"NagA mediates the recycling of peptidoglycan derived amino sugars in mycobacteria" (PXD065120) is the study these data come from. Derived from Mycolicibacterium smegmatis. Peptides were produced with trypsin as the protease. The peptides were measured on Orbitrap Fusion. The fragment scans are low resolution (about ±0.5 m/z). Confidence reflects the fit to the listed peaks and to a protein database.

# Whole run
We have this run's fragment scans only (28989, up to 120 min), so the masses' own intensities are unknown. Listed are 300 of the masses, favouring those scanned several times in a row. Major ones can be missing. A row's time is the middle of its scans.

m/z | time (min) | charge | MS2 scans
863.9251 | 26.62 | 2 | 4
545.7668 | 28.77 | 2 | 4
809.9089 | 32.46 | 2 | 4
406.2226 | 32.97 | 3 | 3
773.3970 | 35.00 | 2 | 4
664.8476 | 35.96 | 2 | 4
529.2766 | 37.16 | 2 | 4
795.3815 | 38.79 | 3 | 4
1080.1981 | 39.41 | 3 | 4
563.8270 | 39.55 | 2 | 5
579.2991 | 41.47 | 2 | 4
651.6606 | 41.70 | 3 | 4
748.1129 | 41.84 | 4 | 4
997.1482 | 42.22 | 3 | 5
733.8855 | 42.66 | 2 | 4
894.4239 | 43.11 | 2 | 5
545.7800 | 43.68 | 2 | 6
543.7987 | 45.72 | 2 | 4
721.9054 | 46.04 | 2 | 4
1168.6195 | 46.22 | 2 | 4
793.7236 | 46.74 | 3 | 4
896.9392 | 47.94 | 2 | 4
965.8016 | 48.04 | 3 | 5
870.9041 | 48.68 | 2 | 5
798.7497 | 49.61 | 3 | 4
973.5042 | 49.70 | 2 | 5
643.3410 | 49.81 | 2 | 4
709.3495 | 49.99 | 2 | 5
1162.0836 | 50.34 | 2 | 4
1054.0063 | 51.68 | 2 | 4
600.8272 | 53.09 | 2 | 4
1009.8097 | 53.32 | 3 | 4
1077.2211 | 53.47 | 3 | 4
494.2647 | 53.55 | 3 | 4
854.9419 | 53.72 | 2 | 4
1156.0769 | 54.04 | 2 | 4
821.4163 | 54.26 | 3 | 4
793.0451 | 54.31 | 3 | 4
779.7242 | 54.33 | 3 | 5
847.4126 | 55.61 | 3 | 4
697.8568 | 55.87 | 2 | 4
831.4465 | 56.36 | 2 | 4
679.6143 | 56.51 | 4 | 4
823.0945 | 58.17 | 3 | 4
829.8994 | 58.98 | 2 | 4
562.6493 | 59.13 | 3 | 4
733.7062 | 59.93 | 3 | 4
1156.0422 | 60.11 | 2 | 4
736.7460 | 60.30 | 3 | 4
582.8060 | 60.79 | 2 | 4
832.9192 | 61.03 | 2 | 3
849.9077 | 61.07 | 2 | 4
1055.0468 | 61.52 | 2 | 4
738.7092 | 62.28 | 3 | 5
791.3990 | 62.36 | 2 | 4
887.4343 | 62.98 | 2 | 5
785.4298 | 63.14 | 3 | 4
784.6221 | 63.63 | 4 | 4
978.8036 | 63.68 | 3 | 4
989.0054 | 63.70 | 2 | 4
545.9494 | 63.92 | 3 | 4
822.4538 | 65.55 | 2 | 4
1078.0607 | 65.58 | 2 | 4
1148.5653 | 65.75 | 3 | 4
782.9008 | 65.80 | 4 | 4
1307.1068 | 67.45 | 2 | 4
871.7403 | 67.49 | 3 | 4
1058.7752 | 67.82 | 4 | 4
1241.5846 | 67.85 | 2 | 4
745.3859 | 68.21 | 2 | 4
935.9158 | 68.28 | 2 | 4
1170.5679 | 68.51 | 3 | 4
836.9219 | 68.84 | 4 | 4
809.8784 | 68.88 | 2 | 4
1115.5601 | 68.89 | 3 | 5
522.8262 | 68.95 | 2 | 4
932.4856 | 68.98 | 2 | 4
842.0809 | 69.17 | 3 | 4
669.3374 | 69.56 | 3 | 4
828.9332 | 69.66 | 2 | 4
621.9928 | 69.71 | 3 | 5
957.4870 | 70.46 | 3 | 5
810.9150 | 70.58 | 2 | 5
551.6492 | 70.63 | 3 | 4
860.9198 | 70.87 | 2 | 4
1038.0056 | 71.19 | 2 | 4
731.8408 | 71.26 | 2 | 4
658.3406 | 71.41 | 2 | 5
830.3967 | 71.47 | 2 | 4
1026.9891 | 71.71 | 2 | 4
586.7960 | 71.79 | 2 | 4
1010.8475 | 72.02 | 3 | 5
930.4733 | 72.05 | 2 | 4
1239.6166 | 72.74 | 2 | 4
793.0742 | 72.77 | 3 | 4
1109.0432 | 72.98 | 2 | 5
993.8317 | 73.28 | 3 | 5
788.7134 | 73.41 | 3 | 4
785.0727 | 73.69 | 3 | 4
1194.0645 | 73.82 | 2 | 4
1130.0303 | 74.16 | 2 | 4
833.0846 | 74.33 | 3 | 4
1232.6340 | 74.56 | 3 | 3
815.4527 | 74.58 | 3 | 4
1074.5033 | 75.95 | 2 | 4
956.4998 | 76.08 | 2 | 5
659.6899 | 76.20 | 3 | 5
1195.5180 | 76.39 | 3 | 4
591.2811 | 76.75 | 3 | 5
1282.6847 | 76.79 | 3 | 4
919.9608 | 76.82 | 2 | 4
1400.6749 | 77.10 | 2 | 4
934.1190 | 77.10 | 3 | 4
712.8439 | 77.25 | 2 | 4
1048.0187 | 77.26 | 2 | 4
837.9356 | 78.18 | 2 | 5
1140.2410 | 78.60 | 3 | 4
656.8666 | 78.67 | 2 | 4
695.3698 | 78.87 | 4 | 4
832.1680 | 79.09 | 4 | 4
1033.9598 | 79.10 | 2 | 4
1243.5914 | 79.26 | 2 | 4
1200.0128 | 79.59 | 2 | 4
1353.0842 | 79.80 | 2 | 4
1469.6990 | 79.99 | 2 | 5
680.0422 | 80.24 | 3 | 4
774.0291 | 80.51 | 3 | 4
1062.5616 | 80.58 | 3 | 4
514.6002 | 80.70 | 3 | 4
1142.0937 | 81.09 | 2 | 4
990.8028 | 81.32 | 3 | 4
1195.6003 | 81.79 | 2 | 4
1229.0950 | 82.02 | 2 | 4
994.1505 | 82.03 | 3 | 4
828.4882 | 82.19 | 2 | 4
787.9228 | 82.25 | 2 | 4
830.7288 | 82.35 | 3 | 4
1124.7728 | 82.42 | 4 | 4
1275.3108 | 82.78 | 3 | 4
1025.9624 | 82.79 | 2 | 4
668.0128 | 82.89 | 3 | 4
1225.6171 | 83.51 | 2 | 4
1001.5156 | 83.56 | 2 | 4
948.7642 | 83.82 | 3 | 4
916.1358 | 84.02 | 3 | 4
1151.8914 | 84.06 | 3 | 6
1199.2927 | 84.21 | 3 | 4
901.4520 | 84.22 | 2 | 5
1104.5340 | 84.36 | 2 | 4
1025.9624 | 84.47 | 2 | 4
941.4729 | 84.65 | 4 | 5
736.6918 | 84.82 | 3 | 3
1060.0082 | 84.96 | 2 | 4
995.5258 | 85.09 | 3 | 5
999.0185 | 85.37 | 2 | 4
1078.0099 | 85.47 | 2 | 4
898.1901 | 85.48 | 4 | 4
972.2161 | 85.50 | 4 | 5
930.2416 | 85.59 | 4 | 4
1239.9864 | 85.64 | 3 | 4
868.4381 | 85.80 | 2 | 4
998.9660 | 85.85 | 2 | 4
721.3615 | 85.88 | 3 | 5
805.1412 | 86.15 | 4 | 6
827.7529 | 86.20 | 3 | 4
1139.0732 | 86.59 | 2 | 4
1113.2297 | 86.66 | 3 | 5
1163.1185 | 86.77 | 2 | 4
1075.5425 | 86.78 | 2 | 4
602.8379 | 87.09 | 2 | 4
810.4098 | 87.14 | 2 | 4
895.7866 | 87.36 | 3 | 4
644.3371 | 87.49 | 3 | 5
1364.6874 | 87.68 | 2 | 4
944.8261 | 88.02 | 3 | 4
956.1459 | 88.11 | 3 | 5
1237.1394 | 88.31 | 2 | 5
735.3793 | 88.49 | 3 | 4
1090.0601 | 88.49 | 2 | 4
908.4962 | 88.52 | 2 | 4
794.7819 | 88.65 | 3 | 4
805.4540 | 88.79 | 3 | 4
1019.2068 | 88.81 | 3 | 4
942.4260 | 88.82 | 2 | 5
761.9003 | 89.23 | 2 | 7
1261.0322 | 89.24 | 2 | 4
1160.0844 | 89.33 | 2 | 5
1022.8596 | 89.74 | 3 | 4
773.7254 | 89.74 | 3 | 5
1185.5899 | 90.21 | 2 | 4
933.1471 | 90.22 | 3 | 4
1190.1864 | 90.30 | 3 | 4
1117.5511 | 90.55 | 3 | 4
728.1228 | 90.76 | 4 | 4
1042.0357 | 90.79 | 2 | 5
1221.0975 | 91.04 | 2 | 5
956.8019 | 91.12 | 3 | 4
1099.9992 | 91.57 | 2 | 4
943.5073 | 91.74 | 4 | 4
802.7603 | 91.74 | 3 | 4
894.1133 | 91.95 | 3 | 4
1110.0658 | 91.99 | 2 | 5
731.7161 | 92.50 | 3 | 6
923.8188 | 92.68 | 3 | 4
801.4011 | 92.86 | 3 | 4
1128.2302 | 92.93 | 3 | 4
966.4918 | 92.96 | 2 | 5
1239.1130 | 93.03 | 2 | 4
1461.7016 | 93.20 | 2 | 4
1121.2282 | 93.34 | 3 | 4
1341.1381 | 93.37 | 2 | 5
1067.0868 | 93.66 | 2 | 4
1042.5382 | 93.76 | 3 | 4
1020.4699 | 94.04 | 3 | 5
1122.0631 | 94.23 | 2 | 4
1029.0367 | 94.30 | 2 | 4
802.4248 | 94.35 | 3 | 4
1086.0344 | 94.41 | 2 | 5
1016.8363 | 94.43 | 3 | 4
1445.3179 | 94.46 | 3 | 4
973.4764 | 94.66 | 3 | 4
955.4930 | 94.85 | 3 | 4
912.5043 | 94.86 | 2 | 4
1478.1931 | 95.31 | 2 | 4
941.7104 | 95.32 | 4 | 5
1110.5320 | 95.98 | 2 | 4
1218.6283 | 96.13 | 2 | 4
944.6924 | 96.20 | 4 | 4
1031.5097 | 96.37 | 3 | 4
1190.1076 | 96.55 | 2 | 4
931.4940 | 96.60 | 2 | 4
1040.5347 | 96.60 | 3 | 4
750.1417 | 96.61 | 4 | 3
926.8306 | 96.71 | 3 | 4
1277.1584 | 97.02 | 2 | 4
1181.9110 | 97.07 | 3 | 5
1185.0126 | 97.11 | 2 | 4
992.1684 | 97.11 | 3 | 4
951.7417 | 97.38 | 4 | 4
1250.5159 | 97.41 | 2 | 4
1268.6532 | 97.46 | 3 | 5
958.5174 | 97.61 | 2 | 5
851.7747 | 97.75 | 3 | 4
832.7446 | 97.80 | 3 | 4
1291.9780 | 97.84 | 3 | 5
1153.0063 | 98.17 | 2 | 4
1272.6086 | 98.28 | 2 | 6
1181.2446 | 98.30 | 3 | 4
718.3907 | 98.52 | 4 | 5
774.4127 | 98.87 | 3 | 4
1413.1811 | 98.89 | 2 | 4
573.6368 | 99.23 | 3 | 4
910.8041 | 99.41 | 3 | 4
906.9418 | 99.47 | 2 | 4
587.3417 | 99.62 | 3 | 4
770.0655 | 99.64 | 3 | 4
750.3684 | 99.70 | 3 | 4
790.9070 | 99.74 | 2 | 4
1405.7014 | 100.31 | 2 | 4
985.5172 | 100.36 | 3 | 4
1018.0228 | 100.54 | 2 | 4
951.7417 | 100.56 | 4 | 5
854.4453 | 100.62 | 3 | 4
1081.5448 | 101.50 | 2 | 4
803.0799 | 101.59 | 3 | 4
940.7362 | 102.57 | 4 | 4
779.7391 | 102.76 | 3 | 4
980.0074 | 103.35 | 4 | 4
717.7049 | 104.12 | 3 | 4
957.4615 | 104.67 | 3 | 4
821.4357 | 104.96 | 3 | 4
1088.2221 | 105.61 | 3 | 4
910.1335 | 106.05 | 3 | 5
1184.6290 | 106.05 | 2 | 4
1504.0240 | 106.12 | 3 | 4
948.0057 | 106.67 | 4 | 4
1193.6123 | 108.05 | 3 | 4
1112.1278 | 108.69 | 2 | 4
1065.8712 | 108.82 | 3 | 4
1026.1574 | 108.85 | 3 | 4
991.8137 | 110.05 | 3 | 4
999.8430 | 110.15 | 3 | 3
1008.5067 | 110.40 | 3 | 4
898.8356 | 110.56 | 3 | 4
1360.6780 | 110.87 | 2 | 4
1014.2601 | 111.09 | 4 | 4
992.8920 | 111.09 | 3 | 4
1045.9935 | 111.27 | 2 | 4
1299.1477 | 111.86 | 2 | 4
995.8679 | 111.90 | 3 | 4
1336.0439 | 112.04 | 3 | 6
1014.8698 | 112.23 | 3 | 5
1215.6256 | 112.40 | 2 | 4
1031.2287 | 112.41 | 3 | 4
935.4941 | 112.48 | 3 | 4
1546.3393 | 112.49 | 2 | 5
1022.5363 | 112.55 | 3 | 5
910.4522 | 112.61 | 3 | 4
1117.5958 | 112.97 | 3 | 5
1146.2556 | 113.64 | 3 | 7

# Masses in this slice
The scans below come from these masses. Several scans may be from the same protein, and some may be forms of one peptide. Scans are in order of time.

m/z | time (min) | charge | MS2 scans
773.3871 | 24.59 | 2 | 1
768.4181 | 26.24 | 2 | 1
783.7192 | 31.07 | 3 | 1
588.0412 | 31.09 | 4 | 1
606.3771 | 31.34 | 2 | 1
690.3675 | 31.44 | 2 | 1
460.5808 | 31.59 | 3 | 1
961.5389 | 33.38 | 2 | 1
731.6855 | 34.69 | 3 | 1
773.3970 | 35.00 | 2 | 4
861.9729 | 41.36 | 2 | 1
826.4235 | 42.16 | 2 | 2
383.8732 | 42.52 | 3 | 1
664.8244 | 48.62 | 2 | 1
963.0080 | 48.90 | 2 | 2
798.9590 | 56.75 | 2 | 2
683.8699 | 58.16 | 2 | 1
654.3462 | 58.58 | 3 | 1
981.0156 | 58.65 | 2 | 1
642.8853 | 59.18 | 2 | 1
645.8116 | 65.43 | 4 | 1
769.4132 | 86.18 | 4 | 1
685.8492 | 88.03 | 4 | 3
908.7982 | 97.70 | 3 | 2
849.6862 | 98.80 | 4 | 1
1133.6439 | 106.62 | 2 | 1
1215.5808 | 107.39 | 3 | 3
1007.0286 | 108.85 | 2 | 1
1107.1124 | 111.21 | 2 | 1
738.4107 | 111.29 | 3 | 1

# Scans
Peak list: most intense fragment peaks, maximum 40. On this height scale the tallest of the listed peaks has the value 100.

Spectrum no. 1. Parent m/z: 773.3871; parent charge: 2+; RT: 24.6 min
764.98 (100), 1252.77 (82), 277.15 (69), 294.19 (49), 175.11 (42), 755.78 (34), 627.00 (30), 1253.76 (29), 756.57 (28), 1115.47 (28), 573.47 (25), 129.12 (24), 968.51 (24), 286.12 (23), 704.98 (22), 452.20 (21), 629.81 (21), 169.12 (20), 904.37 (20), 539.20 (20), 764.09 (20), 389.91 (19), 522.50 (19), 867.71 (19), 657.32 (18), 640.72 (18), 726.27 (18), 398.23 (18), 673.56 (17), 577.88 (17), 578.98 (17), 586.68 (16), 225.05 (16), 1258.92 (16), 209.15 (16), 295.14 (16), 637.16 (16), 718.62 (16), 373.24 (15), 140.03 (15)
Best match: HRHFSYSQLSQR
ID confidence: almost certain
Source protein: Flavin-dependent thymidylate synthase (thyX, A0QVT0)
Assignments: 175.11 -> y1, 718.62 -> y6, 968.51 -> y8, 1115.47 -> y9, 1252.77 -> y10, 627.00 -> y10(2+), 704.98 -> y11(2+), 294.19 -> b2, 522.50 -> b8(2+), 286.12 -> y2-NH3, 373.24 -> y3-NH3, 277.15 -> b2-NH3, 1253.76 -> y10 M+1

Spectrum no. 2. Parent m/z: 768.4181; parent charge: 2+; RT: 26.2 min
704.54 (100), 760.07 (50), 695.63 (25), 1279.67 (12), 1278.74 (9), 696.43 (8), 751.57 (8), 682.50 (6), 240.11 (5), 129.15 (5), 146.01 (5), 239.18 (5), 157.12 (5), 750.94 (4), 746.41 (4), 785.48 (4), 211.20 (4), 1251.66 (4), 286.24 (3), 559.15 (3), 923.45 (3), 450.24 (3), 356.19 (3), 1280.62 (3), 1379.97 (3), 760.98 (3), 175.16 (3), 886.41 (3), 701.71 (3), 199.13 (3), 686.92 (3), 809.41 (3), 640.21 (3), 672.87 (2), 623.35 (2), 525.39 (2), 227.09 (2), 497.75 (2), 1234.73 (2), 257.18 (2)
Best match: no reliable match

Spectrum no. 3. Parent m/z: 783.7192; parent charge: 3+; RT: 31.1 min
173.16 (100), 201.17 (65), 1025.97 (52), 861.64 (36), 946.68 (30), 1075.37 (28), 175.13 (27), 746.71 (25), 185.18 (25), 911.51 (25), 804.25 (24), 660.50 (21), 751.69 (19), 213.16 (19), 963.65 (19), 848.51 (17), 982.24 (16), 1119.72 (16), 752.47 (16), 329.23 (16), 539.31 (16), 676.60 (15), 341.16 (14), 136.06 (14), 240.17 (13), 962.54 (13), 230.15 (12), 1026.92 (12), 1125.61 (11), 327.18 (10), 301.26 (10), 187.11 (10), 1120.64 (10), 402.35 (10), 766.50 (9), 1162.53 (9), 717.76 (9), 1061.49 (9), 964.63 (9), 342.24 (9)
Best match: TVVSAAVDDGDAEGVDATHHVKR
ID confidence: almost certain
Source protein: UspA (MSMEI_4260, I7GBZ6)
Assignments: 175.13 -> y1, 402.35 -> y3, 539.31 -> y4, 676.60 -> y5, 848.51 -> y7, 963.65 -> y8, 1119.72 -> y10, 660.50 -> y12(2+), 717.76 -> y13(2+), 746.71 -> y14(2+), 804.25 -> y15(2+), 861.64 -> y16(2+), 946.68 -> y18(2+), 982.24 -> y19(2+), 1025.97 -> y20(2+), 1075.37 -> y21(2+), 201.17 -> b2, 751.69 -> b16(2+), 173.16 -> a2, 964.63 -> y8 M+1, 1120.64 -> y10 M+1

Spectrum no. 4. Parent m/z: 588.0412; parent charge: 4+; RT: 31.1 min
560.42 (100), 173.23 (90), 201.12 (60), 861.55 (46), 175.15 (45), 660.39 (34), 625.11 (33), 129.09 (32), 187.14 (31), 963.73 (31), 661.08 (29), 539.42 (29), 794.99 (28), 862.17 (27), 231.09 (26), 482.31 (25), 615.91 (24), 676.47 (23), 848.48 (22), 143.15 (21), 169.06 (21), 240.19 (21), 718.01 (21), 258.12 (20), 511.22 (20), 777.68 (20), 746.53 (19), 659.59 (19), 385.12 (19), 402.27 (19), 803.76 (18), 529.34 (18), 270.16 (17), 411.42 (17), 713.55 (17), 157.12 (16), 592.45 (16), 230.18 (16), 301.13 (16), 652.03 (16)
The same neutral mass as scan 3, in a different charge state and at about the same time. Recurring here: that scan's y4, y5, y7, y8, y12(2+), y13(2+), y14(2+) and y16(2+).
Best match: TVVSAAVDDGDAEGVDATHHVKR
ID confidence: almost certain
Source protein: UspA (MSMEI_4260, I7GBZ6)
Assignments: 175.15 -> y1, 402.27 -> y3, 539.42 -> y4, 270.16 -> y4(2+), 676.47 -> y5, 848.48 -> y7, 963.73 -> y8, 482.31 -> y8(2+), 560.42 -> y10(2+), 625.11 -> y11(2+), 660.39 -> y12(2+), 718.01 -> y13(2+), 746.53 -> y14(2+), 861.55 -> y16(2+), 201.12 -> b2, 529.34 -> b6, 157.12 -> y1-H2O, 794.99 -> y15-H2O(2+), 173.23 -> a2, 615.91 -> b13(2+) or y11-H2O(2+)

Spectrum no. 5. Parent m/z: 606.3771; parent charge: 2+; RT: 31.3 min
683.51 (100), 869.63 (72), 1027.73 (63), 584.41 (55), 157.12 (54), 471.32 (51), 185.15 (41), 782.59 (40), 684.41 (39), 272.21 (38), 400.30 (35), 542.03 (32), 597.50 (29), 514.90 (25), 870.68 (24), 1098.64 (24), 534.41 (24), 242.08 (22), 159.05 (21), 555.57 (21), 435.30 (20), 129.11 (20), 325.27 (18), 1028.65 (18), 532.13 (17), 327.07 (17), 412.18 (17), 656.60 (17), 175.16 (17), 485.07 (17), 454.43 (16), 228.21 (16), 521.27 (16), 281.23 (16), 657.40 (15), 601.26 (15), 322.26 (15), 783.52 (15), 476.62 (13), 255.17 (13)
Best match: LAGTSVVLAKPR
ID confidence: almost certain
Source protein: Peptidyl-tRNA hydrolase (pth, A0R3D3)
Assignments: 175.16 -> y1, 272.21 -> y2, 400.30 -> y3, 471.32 -> y4, 584.41 -> y5, 683.51 -> y6, 782.59 -> y7, 869.63 -> y8, 435.30 -> y8(2+), 1027.73 -> y10, 1098.64 -> y11, 185.15 -> b2, 242.08 -> b3, 255.17 -> y2-NH3, 325.27 -> b4-H2O, 412.18 -> b5-H2O, 157.12 -> a2, 597.50 -> precursor-H2O(2+), 684.41 -> y6 M+1, 783.52 -> y7 M+1, 870.68 -> y8 M+1, 1028.65 -> y10 M+1

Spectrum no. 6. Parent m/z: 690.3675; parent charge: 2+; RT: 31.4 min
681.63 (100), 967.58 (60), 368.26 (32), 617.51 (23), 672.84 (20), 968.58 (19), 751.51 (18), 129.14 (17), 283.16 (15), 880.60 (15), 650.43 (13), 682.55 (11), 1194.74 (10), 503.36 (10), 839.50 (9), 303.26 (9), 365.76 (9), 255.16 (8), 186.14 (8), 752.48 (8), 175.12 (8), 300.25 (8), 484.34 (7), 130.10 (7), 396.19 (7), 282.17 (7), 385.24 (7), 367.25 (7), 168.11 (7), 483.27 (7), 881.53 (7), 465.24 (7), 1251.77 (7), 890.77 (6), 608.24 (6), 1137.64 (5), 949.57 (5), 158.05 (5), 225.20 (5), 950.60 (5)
Best match: QGGGISETFTVRK
ID confidence: almost certain
Source protein: Large ribosomal subunit protein bL19 (rplS, A0QV42)
Assignments: 303.26 -> y2, 503.36 -> y4, 650.43 -> y5, 751.51 -> y6, 880.60 -> y7, 967.58 -> y8, 484.34 -> y8(2+), 1137.64 -> y10, 1194.74 -> y11, 1251.77 -> y12, 186.14 -> b2, 300.25 -> b4, 129.14 -> y1-H2O, 367.25 -> y6-H2O(2+), 949.57 -> y8-H2O, 168.11 -> b2-H2O, 225.20 -> b3-H2O, 282.17 -> b4-H2O, 283.16 -> b4-NH3, 396.19 -> b5-NH3, 483.27 -> b6-NH3, 158.05 -> a2, 617.51 -> b12(2+) or y12-H2O(2+), 681.63 -> precursor-H2O(2+), 752.48 -> y6 M+1, 881.53 -> y7 M+1, 968.58 -> y8 M+1

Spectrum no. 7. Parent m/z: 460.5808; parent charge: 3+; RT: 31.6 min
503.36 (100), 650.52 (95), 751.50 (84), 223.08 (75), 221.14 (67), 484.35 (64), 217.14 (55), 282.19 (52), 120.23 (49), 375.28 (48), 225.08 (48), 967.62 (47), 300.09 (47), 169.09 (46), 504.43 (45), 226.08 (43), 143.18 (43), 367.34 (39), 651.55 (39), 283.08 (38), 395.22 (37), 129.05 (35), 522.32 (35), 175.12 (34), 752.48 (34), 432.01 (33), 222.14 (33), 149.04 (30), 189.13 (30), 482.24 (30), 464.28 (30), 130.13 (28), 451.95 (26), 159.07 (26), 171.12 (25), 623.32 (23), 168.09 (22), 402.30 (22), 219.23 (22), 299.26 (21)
Same neutral mass as scan 6, at another charge and at about the same time. Shared peaks include scan 6's b4, y4, y5, y6, y8 and y8(2+).
Best match: QGGGISETFTVRK
ID confidence: almost certain
Source protein: Large ribosomal subunit protein bL19 (rplS, A0QV42)
Assignments: 402.30 -> y3, 503.36 -> y4, 650.52 -> y5, 751.50 -> y6, 967.62 -> y8, 484.35 -> y8(2+), 300.09 -> b4, 129.05 -> y1-H2O, 168.09 -> b2-H2O, 120.23 -> Imm-F, 504.43 -> y4 M+1, 651.55 -> y5 M+1, 752.48 -> y6 M+1

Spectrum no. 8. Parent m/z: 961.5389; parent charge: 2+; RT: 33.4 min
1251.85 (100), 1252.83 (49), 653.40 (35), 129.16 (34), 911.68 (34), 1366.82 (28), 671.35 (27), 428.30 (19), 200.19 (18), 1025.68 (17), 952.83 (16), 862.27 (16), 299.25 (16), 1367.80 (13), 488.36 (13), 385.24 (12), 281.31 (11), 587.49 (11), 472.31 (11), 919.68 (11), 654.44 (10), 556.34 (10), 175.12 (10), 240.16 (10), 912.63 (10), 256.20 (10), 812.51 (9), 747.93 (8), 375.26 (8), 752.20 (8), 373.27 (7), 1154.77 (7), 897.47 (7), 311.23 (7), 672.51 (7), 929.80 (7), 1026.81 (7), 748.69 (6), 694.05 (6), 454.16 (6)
Best match: AKVEKDPENPQVVLTVR
ID confidence: almost certain
Source protein: DNA-binding response regulator MtrA (mtrA, A0QTK2)
Assignments: 175.12 -> y1, 375.26 -> y3, 488.36 -> y4, 587.49 -> y5, 911.68 -> y8, 1025.68 -> y9, 1154.77 -> y10, 1251.85 -> y11, 1366.82 -> y12, 747.93 -> y13(2+), 812.51 -> y14(2+), 862.27 -> y15(2+), 200.19 -> b2, 299.25 -> b3, 428.30 -> b4, 556.34 -> b5, 671.35 -> b6, 897.47 -> b8, 256.20 -> y2-H2O, 281.31 -> b3-H2O, 653.40 -> b6-H2O, 952.83 -> precursor-H2O(2+), 672.51 -> b6 M+1, 912.63 -> y8 M+1, 1026.81 -> y9 M+1, 1252.83 -> y11 M+1, 1367.80 -> y12 M+1

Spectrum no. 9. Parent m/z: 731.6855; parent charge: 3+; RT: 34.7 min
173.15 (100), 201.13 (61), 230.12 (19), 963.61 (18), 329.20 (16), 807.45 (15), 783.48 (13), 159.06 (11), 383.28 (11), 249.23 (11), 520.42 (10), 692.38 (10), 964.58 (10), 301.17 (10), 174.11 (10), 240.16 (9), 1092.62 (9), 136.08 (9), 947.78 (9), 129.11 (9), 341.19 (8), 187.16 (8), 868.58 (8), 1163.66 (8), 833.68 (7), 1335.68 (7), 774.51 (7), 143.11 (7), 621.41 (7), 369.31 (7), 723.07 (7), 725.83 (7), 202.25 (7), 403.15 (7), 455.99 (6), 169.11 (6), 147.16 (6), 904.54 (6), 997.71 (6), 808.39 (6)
Compared with scan 4, this peptide measures about 156.10 Da lighter. Recurring here: that scan's b2. Moved by the same mass, divided by the ion's charge: that scan's y4 to 383.28 (y3 here), y5 to 520.42 (y4 here), y7 to 692.38 (y6 here), y8 to 807.45 (y7 here), y16(2+) to 783.48 (y15(2+) here).
Best match: TVVSAAVDDGDAEGVDATHHVK
ID confidence: almost certain
Source protein: UspA (MSMEI_4260, I7GBZ6)
Assignments: 147.16 -> y1, 383.28 -> y3, 520.42 -> y4, 621.41 -> y5, 692.38 -> y6, 807.45 -> y7, 963.61 -> y9, 1092.62 -> y10, 1163.66 -> y11, 1335.68 -> y13, 783.48 -> y15(2+), 868.58 -> y17(2+), 947.78 -> y19(2+), 201.13 -> b2, 129.11 -> y1-H2O, 774.51 -> y15-H2O(2+), 369.31 -> b4-H2O, 173.15 -> a2, 808.39 -> y7 M+1, 964.58 -> y9 M+1

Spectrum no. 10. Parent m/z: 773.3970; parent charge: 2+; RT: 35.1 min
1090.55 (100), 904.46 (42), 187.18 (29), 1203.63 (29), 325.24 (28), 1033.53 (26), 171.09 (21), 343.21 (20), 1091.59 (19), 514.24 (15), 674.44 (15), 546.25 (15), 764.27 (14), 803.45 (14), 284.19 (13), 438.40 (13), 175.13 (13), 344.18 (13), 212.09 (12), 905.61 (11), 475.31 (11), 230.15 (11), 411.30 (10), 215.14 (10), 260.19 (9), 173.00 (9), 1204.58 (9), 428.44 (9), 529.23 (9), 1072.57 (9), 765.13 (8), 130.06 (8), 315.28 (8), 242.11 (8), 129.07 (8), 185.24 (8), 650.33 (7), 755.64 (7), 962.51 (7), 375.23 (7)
Best match: LGATLGETEQATAQR
ID confidence: almost certain
Source protein: Aminopyrimidine aminohydrolase (MSMEG_3478, A0QXZ4)
Assignments: 175.13 -> y1, 475.31 -> y4, 546.25 -> y5, 674.44 -> y6, 803.45 -> y7, 904.46 -> y8, 1033.53 -> y9, 1090.55 -> y10, 1203.63 -> y11, 171.09 -> b2, 242.11 -> b3, 343.21 -> b4, 529.23 -> y5-NH3, 1072.57 -> y10-H2O, 325.24 -> b4-H2O, 438.40 -> b5-H2O, 315.28 -> a4, 764.27 -> precursor-H2O(2+), 905.61 -> y8 M+1, 1091.59 -> y10 M+1, 1204.58 -> y11 M+1

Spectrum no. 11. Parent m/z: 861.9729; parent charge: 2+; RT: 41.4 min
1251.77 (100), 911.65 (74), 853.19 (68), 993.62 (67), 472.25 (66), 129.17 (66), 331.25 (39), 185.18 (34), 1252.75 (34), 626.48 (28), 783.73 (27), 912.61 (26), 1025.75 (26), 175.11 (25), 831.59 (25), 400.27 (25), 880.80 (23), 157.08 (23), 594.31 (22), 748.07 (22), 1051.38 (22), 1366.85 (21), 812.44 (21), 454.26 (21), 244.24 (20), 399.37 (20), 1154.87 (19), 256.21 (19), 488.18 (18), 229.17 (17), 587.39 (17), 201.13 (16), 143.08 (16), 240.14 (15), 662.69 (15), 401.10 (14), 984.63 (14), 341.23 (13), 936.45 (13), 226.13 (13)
Relative to scan 8, the neutral mass is about 199.13 Da lighter. Recurring here: that scan's y1, y5, y8, y9, y10, y11, y12 and y13(2+). Shifted by that mass: that scan's b4 to 229.17 (b2 here), b6 to 472.25 (b4 here).
Best match: VEKDPENPQVVLTVR
ID confidence: almost certain
Source protein: DNA-binding response regulator MtrA (mtrA, A0QTK2)
Assignments: 175.11 -> y1, 587.39 -> y5, 911.65 -> y8, 1025.75 -> y9, 1154.87 -> y10, 1251.77 -> y11, 626.48 -> y11(2+), 1366.85 -> y12, 748.07 -> y13(2+), 229.17 -> b2, 472.25 -> b4, 812.44 -> b7, 157.08 -> y1-H2O, 256.21 -> y2-H2O, 454.26 -> b4-H2O, 201.13 -> a2, 853.19 -> precursor-H2O(2+), 912.61 -> y8 M+1, 1252.75 -> y11 M+1

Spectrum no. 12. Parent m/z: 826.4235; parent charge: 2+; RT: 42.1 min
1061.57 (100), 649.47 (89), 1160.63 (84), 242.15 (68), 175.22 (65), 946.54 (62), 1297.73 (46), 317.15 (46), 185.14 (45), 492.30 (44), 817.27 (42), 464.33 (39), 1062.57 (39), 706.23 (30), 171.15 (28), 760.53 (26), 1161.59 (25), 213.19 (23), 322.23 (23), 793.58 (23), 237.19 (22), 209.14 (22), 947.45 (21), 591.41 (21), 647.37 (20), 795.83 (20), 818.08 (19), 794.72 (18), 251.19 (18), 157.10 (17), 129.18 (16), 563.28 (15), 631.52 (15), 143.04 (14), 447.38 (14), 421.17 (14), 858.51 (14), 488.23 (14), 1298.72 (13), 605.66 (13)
Best match: AVALHVDGELSGADAAR
ID confidence: almost certain
Source protein: Acyl-[acyl-carrier-protein] dehydrogenase MbtN (MSMEG_4832, A0R1Q0)
Assignments: 175.22 -> y1, 317.15 -> y3, 647.37 -> y7, 760.53 -> y8, 946.54 -> y10, 1061.57 -> y11, 1160.63 -> y12, 1297.73 -> y13, 649.47 -> y13(2+), 706.23 -> y14(2+), 171.15 -> b2, 242.15 -> b3, 492.30 -> b5, 591.41 -> b6, 157.10 -> y1-H2O, 143.04 -> a2, 464.33 -> a5, 817.27 -> precursor-H2O(2+), 947.45 -> y10 M+1, 1062.57 -> y11 M+1, 1161.59 -> y12 M+1, 1298.72 -> y13 M+1

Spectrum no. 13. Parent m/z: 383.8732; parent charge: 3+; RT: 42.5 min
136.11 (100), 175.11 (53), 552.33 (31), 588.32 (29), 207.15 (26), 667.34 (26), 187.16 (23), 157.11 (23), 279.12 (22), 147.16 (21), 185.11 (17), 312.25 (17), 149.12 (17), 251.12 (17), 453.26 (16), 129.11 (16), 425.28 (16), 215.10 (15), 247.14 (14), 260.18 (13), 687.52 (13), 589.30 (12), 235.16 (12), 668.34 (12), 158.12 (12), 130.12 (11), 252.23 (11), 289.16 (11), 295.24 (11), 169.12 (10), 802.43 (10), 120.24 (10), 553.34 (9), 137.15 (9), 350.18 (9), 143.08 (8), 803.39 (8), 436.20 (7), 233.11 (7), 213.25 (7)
Best match: LAYDVYIHR
ID confidence: almost certain
Source protein: Acetate kinase (ackA, A0QQK1)
Assignments: 175.11 -> y1, 312.25 -> y2, 425.28 -> y3, 213.25 -> y3(2+), 588.32 -> y4, 687.52 -> y5, 802.43 -> y6, 185.11 -> b2, 157.11 -> a2 or y1-H2O, 136.11 -> Imm-Y, 589.30 -> y4 M+1

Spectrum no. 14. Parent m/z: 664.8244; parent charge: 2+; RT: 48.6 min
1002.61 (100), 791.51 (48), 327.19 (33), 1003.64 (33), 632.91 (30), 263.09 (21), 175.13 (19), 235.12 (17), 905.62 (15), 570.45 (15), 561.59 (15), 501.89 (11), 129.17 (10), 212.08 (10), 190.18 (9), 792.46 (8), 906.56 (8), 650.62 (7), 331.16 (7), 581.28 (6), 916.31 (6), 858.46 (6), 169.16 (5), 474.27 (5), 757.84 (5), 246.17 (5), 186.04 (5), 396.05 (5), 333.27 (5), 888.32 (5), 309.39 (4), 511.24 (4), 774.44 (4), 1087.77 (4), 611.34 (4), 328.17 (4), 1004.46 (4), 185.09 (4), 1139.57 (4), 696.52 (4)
Best match: [+42.0106]-M[+15.9949]HPNPLTFSAR
ID confidence: almost certain
Source protein: Aminopyrimidine aminohydrolase (MSMEG_3478, A0QXZ4)
Assignments: 175.13 -> y1, 246.17 -> y2, 333.27 -> y3, 581.28 -> y5, 791.51 -> y7, 905.62 -> y8, 1002.61 -> y9, 501.89 -> y9(2+), 1139.57 -> y10, 570.45 -> y10(2+), 190.18 -> b1, 327.19 -> b2, 774.44 -> y7-NH3, 561.59 -> y10-H2O(2+), 792.46 -> y7 M+1, 906.56 -> y8 M+1, 1003.64 -> y9 M+1

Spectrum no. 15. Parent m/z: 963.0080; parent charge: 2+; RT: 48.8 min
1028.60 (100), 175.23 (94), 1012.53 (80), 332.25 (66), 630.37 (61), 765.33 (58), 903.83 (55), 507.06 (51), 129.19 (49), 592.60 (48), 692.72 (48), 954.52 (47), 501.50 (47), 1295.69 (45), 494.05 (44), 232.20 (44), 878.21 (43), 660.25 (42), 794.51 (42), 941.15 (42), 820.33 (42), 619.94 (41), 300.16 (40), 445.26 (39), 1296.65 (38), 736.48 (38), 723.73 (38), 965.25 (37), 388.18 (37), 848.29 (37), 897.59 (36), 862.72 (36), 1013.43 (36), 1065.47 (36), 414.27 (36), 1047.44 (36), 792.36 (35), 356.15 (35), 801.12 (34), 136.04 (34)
Best match: VTLAGVAERPEGDELAAAR
ID confidence: highly likely
Source protein: Pyridoxamine 5'-phosphate oxidase family protein (MSMEG_6519, A0R6E4)
Assignments: 175.23 -> y1, 388.18 -> y4, 501.50 -> y5, 630.37 -> y6, 1028.60 -> y10, 897.59 -> b9, 1295.69 -> b13, 1296.65 -> b13 M+1

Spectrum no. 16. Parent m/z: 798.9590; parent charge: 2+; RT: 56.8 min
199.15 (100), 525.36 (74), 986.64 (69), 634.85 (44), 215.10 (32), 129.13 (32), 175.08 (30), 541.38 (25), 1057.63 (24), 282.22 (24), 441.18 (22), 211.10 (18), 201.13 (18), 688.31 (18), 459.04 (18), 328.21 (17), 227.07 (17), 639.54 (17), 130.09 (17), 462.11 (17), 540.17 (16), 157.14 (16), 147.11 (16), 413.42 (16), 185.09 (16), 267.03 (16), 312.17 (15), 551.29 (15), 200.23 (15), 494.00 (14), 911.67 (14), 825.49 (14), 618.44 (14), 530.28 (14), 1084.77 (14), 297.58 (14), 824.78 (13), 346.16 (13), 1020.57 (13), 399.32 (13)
Best match: ELSPLAPLHNPPAIK
ID confidence: highly likely
Source protein: Acetate kinase (ackA, A0QQK1)
Assignments: 147.11 -> y1, 525.36 -> y5, 639.54 -> y6, 986.64 -> y9, 494.00 -> y9(2+), 1057.63 -> y10, 634.85 -> y12(2+), 540.17 -> b5, 129.13 -> y1-H2O, 312.17 -> b3-H2O, 215.10 -> a2, 399.32 -> a4

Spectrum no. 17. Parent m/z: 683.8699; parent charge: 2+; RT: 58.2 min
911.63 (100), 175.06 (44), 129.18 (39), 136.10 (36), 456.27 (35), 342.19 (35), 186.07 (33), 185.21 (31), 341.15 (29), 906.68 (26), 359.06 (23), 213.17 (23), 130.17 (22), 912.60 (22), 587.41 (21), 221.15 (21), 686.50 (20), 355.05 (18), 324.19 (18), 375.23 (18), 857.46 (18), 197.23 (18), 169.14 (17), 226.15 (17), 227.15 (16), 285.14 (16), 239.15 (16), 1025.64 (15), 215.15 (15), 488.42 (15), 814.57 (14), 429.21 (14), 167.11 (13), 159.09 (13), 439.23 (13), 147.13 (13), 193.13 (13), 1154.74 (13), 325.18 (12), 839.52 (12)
Relative to scan 11, this peptide measures about 356.21 Da lighter. Shared peaks include scan 11's y1, y5, y8, y9 and y10. Shifted by that mass: scan 11's b7 to 456.27 (b4 here).
Best match: DPENPQVVLTVR
ID confidence: almost certain
Source protein: DNA-binding response regulator MtrA (mtrA, A0QTK2)
Assignments: 175.06 -> y1, 375.23 -> y3, 488.42 -> y4, 587.41 -> y5, 686.50 -> y6, 814.57 -> y7, 911.63 -> y8, 1025.64 -> y9, 1154.74 -> y10, 213.17 -> b2, 342.19 -> b3, 456.27 -> b4, 324.19 -> b3-H2O, 439.23 -> b4-NH3, 185.21 -> a2, 912.60 -> y8 M+1

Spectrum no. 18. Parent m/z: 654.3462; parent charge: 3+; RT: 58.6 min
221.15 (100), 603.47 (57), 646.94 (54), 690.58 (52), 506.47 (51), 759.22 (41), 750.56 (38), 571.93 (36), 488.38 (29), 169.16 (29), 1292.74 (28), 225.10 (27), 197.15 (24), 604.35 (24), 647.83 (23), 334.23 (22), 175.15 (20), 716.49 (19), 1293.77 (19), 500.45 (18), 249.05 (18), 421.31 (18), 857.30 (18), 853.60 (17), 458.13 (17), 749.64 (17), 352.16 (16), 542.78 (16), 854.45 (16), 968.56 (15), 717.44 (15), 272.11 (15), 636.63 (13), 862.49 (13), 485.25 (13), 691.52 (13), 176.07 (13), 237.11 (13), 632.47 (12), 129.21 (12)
Best match: TFPVHSPNIDHIDVLTR
ID confidence: almost certain
Source protein: Large ribosomal subunit protein bL19 (rplS, A0QV42)
Assignments: 175.15 -> y1, 488.38 -> y4, 603.47 -> y5, 716.49 -> y6, 853.60 -> y7, 968.56 -> y8, 485.25 -> y8(2+), 1292.74 -> y11, 646.94 -> y11(2+), 690.58 -> y12(2+), 759.22 -> y13(2+), 506.47 -> y13(3+), 857.30 -> y15(2+), 571.93 -> y15(3+), 249.05 -> b2, 862.49 -> b8-H2O, 221.15 -> a2, 604.35 -> y5 M+1, 1293.77 -> y11 M+1

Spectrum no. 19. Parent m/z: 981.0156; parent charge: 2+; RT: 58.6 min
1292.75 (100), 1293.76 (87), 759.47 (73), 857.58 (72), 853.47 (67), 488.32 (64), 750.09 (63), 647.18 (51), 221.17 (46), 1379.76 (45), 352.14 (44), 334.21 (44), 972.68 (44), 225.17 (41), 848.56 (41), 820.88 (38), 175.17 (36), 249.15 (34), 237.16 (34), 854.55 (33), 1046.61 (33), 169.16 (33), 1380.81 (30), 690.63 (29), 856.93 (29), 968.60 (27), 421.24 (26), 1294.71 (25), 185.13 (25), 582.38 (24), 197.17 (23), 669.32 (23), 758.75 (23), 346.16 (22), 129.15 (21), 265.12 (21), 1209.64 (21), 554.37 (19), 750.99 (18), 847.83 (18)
The same neutral mass as scan 18, in a different charge state and at about the same time. The peaks in common include scan 18's y4, y7, y8, y11, y11(2+), y12(2+), y13(2+) and y15(2+).
Best match: TFPVHSPNIDHIDVLTR
ID confidence: almost certain
Source protein: Large ribosomal subunit protein bL19 (rplS, A0QV42)
Assignments: 175.17 -> y1, 488.32 -> y4, 853.47 -> y7, 968.60 -> y8, 1292.75 -> y11, 647.18 -> y11(2+), 1379.76 -> y12, 690.63 -> y12(2+), 758.75 -> y13(2+), 856.93 -> y15(2+), 249.15 -> b2, 346.16 -> b3, 582.38 -> b5, 669.32 -> b6, 221.17 -> a2, 554.37 -> a5, 854.55 -> y7 M+1, 1293.76 -> y11 M+1, 1380.81 -> y12 M+1

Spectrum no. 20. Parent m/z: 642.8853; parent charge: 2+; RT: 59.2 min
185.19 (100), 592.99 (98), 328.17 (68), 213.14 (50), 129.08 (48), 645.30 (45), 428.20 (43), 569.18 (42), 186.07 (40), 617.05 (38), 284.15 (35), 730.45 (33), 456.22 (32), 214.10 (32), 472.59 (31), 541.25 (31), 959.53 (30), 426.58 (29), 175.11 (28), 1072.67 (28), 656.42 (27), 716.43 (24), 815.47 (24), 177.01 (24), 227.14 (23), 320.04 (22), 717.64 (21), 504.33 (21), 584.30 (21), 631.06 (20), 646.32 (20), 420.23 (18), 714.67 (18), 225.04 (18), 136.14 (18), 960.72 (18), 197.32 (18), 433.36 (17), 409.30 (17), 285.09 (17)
Best match: VLLGSVAGATLQR
ID confidence: almost certain
Source protein: UspA (MSMEI_4260, I7GBZ6)
Assignments: 175.11 -> y1, 645.30 -> y6, 716.43 -> y7, 815.47 -> y8, 959.53 -> y10, 1072.67 -> y11, 213.14 -> b2, 584.30 -> y12-H2O(2+), 185.19 -> a2, 646.32 -> y6 M+1, 960.72 -> y10 M+1

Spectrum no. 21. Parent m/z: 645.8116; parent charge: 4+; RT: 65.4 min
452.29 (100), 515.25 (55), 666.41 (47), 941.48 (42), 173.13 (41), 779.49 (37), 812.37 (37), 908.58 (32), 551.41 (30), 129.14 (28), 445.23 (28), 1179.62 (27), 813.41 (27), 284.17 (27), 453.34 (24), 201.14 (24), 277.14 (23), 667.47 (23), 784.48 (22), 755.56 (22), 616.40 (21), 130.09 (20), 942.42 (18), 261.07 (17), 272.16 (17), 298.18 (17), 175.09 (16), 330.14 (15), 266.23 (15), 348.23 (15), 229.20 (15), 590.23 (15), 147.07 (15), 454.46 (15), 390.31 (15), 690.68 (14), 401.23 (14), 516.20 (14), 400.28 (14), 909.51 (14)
Best match: RNEDEPAEM[+15.9949]LSIGDVEIDVPAHK
ID confidence: almost certain
Source protein: DNA-binding response regulator MtrA (mtrA, A0QTK2)
Assignments: 147.07 -> y1, 284.17 -> y2, 452.29 -> y4, 551.41 -> y5, 666.41 -> y6, 779.49 -> y7, 390.31 -> y7(2+), 908.58 -> y8, 1179.62 -> y11, 590.23 -> y11(2+), 690.68 -> y13(2+), 400.28 -> b3, 515.25 -> b4, 812.37 -> b7, 941.48 -> b8, 266.23 -> y2-H2O, 129.14 -> a1 or y1-H2O, 453.34 -> y4 M+1, 516.20 -> b4 M+1, 667.47 -> y6 M+1, 909.51 -> y8 M+1, 942.42 -> b8 M+1

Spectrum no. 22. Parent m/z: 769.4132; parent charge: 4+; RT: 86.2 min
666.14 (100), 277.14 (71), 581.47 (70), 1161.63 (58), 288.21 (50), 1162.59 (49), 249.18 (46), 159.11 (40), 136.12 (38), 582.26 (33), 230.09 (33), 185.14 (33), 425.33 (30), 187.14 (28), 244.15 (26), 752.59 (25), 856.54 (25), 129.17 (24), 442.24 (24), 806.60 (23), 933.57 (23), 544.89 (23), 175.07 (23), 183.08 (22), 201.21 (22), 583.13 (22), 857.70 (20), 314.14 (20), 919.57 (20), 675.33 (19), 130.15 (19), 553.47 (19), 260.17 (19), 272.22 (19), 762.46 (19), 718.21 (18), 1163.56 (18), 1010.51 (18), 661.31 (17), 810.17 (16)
Best match: IAELYATDPEFAAAAPLPAVVDAAHKPGLR
ID confidence: highly likely
Source protein: Carboxylic acid reductase (fadD9, I7GER2)
Assignments: 175.07 -> y1, 288.21 -> y2, 442.24 -> y4, 425.33 -> y8(2+), 1162.59 -> y11, 666.14 -> y13(2+), 806.60 -> y16(2+), 185.14 -> b2, 314.14 -> b3, 661.31 -> b6, 136.12 -> Imm-Y, 1163.56 -> y11 M+1

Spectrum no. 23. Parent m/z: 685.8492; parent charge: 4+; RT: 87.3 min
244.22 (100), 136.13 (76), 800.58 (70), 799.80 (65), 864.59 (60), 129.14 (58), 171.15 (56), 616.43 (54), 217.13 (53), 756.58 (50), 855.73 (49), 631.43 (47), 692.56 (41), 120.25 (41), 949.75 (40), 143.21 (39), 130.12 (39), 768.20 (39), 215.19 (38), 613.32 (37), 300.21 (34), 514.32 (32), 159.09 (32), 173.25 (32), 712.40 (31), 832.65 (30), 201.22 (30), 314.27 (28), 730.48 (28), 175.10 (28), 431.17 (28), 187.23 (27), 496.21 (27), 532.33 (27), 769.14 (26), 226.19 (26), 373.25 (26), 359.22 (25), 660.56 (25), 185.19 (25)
Best match: TDTVDVVLGLESGADDYVM[+15.9949]KPFKPK
ID confidence: almost certain
Source protein: DNA-binding response regulator MtrA (mtrA, A0QTK2)
Assignments: 244.22 -> y2, 616.43 -> y5, 496.21 -> y8(2+), 692.56 -> y11(2+), 756.58 -> y13(2+), 799.80 -> y14(2+), 864.59 -> y15(2+), 949.75 -> y17(2+), 217.13 -> b2, 532.33 -> b5, 631.43 -> b6, 730.48 -> b7, 129.14 -> y1-H2O, 226.19 -> y2-H2O, 712.40 -> b7-H2O, 120.25 -> Imm-F, 136.13 -> Imm-Y

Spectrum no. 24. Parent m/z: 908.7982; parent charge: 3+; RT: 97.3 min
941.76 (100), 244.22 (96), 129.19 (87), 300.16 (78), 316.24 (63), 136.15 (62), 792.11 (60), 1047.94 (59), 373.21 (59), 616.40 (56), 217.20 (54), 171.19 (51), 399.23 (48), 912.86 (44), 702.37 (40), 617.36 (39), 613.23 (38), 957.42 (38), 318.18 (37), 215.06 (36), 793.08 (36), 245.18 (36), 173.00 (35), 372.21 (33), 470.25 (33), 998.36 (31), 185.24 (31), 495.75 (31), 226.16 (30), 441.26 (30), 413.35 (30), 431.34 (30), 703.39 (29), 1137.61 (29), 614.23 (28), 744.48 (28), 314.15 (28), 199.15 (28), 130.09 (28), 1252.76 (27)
Compared with scan 23, this peptide measures about 15.99 Da lighter. Recurring here: scan 23's b2, y2 and y5. Moved by the same mass, divided by the ion's charge: scan 23's y14(2+) to 792.11, y17(2+) to 941.76.
Best match: TDTVDVVLGLESGADDYVMKPFKPK
ID confidence: almost certain
Source protein: DNA-binding response regulator MtrA (mtrA, A0QTK2)
Assignments: 244.22 -> y2, 372.21 -> y3, 616.40 -> y5, 744.48 -> y6, 1137.61 -> y9, 1252.76 -> y10, 792.11 -> y14(2+), 912.86 -> y16(2+), 941.76 -> y17(2+), 998.36 -> y18(2+), 1047.94 -> y19(2+), 217.20 -> b2, 318.18 -> b3, 129.19 -> y1-H2O, 226.16 -> y2-H2O, 199.15 -> b2-H2O, 300.16 -> b3-H2O, 399.23 -> b4-H2O, 136.15 -> Imm-Y

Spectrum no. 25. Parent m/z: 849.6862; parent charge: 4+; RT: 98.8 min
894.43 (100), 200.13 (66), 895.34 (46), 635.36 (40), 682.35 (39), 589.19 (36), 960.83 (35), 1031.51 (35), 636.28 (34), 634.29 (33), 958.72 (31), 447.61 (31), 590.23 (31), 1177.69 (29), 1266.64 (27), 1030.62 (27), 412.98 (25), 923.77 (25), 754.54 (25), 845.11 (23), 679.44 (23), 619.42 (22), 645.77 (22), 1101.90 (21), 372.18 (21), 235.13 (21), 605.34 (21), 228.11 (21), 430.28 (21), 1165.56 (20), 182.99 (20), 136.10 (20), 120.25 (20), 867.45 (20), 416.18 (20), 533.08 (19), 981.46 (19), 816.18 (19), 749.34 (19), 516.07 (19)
Best match: YAVVRPASGEFLADGIIEEIGSGAVPDHDAALR
ID confidence: highly likely
Source protein: Acetate kinase (ackA, A0QQK1)
Assignments: 430.28 -> y4, 682.35 -> y6, 894.43 -> y8, 447.61 -> y8(2+), 533.08 -> y10(2+), 754.54 -> y15(2+), 960.83 -> y19(2+), 679.44 -> y20(3+), 235.13 -> b2, 1030.62 -> b10, 516.07 -> b10(2+), 1177.69 -> b11, 645.77 -> b12(2+), 589.19 -> b5 or b11(2+), 120.25 -> Imm-F, 136.10 -> Imm-Y, 895.34 -> y8 M+1

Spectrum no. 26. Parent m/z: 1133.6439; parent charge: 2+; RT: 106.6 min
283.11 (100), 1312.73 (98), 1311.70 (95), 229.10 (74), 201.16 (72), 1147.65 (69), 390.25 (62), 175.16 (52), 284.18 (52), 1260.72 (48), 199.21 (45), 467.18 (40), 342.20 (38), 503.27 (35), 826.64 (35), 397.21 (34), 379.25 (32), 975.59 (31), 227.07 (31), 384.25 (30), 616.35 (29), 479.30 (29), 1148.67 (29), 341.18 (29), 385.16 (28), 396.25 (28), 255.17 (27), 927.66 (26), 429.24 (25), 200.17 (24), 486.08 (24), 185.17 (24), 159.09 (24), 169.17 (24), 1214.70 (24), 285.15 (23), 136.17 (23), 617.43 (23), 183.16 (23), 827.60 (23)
Best match: LLTPGQPVSIIGDTVTWTLVR
ID confidence: highly likely
Source protein: Lipoprotein signal peptidase (lspA, A0QX51)
Assignments: 175.16 -> y1, 975.59 -> y8, 1147.65 -> y10, 1260.72 -> y11, 227.07 -> b2, 199.21 -> a2, 159.09 -> Imm-W, 1148.67 -> y10 M+1

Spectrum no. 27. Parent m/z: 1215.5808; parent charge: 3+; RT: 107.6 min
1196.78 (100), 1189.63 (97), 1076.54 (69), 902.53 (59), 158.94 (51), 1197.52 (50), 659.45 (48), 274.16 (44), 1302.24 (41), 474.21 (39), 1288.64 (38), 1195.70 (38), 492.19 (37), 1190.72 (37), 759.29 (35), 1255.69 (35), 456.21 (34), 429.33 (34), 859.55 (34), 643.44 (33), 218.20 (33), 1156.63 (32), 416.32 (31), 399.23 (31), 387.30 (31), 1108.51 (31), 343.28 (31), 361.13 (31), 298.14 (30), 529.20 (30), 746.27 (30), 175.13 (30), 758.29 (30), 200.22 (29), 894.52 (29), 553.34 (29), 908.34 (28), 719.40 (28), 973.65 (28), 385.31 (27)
Best match: YVPEHDSEVVVPPGFEDDPELVEIFTSAVDASR
ID confidence: about even
Source protein: Flavin-dependent thymidylate synthase (thyX, A0QVT0), if the peptide is right
Assignments: 175.13 -> y1, 274.16 -> y5(2+), 1195.70 -> y11

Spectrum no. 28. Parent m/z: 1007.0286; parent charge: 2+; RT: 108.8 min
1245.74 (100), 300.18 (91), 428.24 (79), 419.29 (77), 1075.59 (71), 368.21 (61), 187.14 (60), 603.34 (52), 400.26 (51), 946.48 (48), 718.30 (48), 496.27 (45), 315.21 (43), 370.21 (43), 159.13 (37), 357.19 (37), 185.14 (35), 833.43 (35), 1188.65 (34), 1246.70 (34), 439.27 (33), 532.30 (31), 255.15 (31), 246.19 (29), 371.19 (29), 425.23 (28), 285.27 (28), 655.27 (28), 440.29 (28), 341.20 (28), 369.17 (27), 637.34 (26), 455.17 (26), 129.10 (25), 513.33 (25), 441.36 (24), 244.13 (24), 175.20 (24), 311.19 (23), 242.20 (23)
Best match: DALAGLGGLGIEIDDALNSAK
ID confidence: almost certain
Source protein: Acetate kinase (ackA, A0QQK1)
Assignments: 419.29 -> y4, 532.30 -> y5, 603.34 -> y6, 718.30 -> y7, 833.43 -> y8, 946.48 -> y9, 1075.59 -> y10, 1188.65 -> y11, 1245.74 -> y12, 187.14 -> b2, 300.18 -> b3, 371.19 -> b4, 428.24 -> b5, 655.27 -> b8, 129.10 -> y1-H2O, 637.34 -> b8-H2O, 159.13 -> a2, 400.26 -> a5, 513.33 -> a6, 1246.70 -> y12 M+1

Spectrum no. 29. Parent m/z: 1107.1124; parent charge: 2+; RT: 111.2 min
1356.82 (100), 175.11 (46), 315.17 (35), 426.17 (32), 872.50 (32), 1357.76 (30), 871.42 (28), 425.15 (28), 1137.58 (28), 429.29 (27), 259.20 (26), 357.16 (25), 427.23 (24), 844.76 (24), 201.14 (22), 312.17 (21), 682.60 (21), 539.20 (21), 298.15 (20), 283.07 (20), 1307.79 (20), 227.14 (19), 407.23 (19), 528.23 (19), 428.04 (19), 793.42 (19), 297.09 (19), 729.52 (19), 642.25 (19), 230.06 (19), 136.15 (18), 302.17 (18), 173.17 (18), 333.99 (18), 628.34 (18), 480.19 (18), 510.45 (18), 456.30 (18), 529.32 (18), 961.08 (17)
Best match: QGEQISLTPLEFDLLVALAR
ID confidence: highly likely
Source protein: DNA-binding response regulator MtrA (mtrA, A0QTK2)
Assignments: 175.11 -> y1, 642.25 -> y6, 1356.82 -> y12, 729.52 -> y13(2+), 315.17 -> b3, 297.09 -> b3-H2O, 298.15 -> b3-NH3, 425.15 -> b4-H2O, 426.17 -> b4-NH3, 539.20 -> b5-NH3, 528.23 -> a5, 1357.76 -> y12 M+1

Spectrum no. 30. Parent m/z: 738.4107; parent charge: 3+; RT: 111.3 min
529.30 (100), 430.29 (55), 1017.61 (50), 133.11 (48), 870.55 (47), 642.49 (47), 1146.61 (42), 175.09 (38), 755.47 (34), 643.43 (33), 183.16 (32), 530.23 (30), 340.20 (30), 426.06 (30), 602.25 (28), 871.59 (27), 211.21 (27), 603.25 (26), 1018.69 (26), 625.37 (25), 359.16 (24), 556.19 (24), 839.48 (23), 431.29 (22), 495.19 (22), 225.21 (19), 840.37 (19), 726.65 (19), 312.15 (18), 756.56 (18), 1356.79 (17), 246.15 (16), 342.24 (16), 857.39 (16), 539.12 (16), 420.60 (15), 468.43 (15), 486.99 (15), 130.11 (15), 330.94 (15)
The same neutral mass as scan 29, at another charge and at about the same time. Shared peaks include that scan's y1, y6 and y12.
Best match: QGEQISLTPLEFDLLVALAR
ID confidence: almost certain
Source protein: DNA-binding response regulator MtrA (mtrA, A0QTK2)
Assignments: 175.09 -> y1, 246.15 -> y2, 359.16 -> y3, 430.29 -> y4, 529.30 -> y5, 642.49 -> y6, 755.47 -> y7, 870.55 -> y8, 1017.61 -> y9, 1146.61 -> y10, 1356.79 -> y12, 556.19 -> b5, 857.39 -> b8, 342.24 -> y3-NH3, 625.37 -> y6-NH3, 426.06 -> b4-NH3, 539.12 -> b5-NH3, 839.48 -> b8-H2O, 431.29 -> y4 M+1, 530.23 -> y5 M+1, 756.56 -> y7 M+1, 871.59 -> y8 M+1, 1018.69 -> y9 M+1

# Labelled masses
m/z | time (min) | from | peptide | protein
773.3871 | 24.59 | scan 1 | HRHFSYSQLSQR | thyX
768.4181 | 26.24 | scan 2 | unknown | -
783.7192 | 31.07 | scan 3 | TVVSAAVDDGDAEGVDATHHVKR | UspA (I7GBZ6)
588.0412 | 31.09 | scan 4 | TVVSAAVDDGDAEGVDATHHVKR | UspA (I7GBZ6)
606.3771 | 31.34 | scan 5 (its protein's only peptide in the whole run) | LAGTSVVLAKPR | pth (rests on one peptide)
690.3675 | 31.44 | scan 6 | QGGGISETFTVRK | rplS
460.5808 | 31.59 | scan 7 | QGGGISETFTVRK | rplS
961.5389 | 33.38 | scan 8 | AKVEKDPENPQVVLTVR | mtrA
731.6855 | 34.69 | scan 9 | TVVSAAVDDGDAEGVDATHHVK | UspA (I7GBZ6)
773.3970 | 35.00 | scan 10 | LGATLGETEQATAQR | Aminopyrimidine aminohydrolase (A0QXZ4)
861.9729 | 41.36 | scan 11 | VEKDPENPQVVLTVR | mtrA
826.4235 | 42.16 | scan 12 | AVALHVDGELSGADAAR | Acyl-[acyl-carrier-protein] dehydrogenase MbtN (A0R1Q0)
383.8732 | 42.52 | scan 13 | LAYDVYIHR | ackA
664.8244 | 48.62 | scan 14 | [+42.0106]-M[+15.9949]HPNPLTFSAR | Aminopyrimidine aminohydrolase (A0QXZ4)
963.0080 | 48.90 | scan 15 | VTLAGVAERPEGDELAAAR | Pyridoxamine 5'-phosphate oxidase family protein (A0R6E4)
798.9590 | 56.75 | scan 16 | ELSPLAPLHNPPAIK | ackA
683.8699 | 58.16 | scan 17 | DPENPQVVLTVR | mtrA
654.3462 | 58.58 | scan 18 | TFPVHSPNIDHIDVLTR | rplS
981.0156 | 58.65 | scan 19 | TFPVHSPNIDHIDVLTR | rplS
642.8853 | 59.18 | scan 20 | VLLGSVAGATLQR | UspA (I7GBZ6)
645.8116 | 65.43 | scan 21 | RNEDEPAEM[+15.9949]LSIGDVEIDVPAHK | mtrA
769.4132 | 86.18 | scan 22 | IAELYATDPEFAAAAPLPAVVDAAHKPGLR | fadD9
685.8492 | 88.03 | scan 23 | TDTVDVVLGLESGADDYVM[+15.9949]KPFKPK | mtrA
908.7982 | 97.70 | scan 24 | TDTVDVVLGLESGADDYVMKPFKPK | mtrA
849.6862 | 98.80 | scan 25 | YAVVRPASGEFLADGIIEEIGSGAVPDHDAALR | ackA
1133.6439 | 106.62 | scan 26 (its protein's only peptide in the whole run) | LLTPGQPVSIIGDTVTWTLVR | lspA (rests on one peptide)
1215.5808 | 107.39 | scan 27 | YVPEHDSEVVVPPGFEDDPELVEIFTSAVDASR (uncertain) | thyX, if the peptide is right
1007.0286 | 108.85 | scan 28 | DALAGLGGLGIEIDDALNSAK | ackA
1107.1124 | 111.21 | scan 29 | QGEQISLTPLEFDLLVALAR | mtrA
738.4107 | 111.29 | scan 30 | QGEQISLTPLEFDLLVALAR | mtrA

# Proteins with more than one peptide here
- Scans 3, 4, 9 and 20: 3 peptides of UspA (MSMEI_4260, I7GBZ6). These scans cover residues 189-211 and 249-261 of its 272 residues.
- Scans 6, 7, 18 and 19: 2 peptides of Large ribosomal subunit protein bL19 (rplS, A0QV42). These scans cover residues 50-62 and 72-88 of its 113 residues.
- Scans 8, 11, 17, 21, 23, 24, 29 and 30: 6 peptides of DNA-binding response regulator MtrA (mtrA, A0QTK2). These scans cover residues 86-110, 122-144, 148-167 and 203-219 of its 228 residues.
- Scans 10 and 14: 2 peptides of Aminopyrimidine aminohydrolase (MSMEG_3478, A0QXZ4). These scans cover residues 19-29 and 205-219 of its 243 residues.
- Scans 13, 16, 25 and 28: 4 peptides of Acetate kinase (ackA, A0QQK1). These scans cover residues 15-47, 95-109, 279-287 and 321-341 of its 376 residues.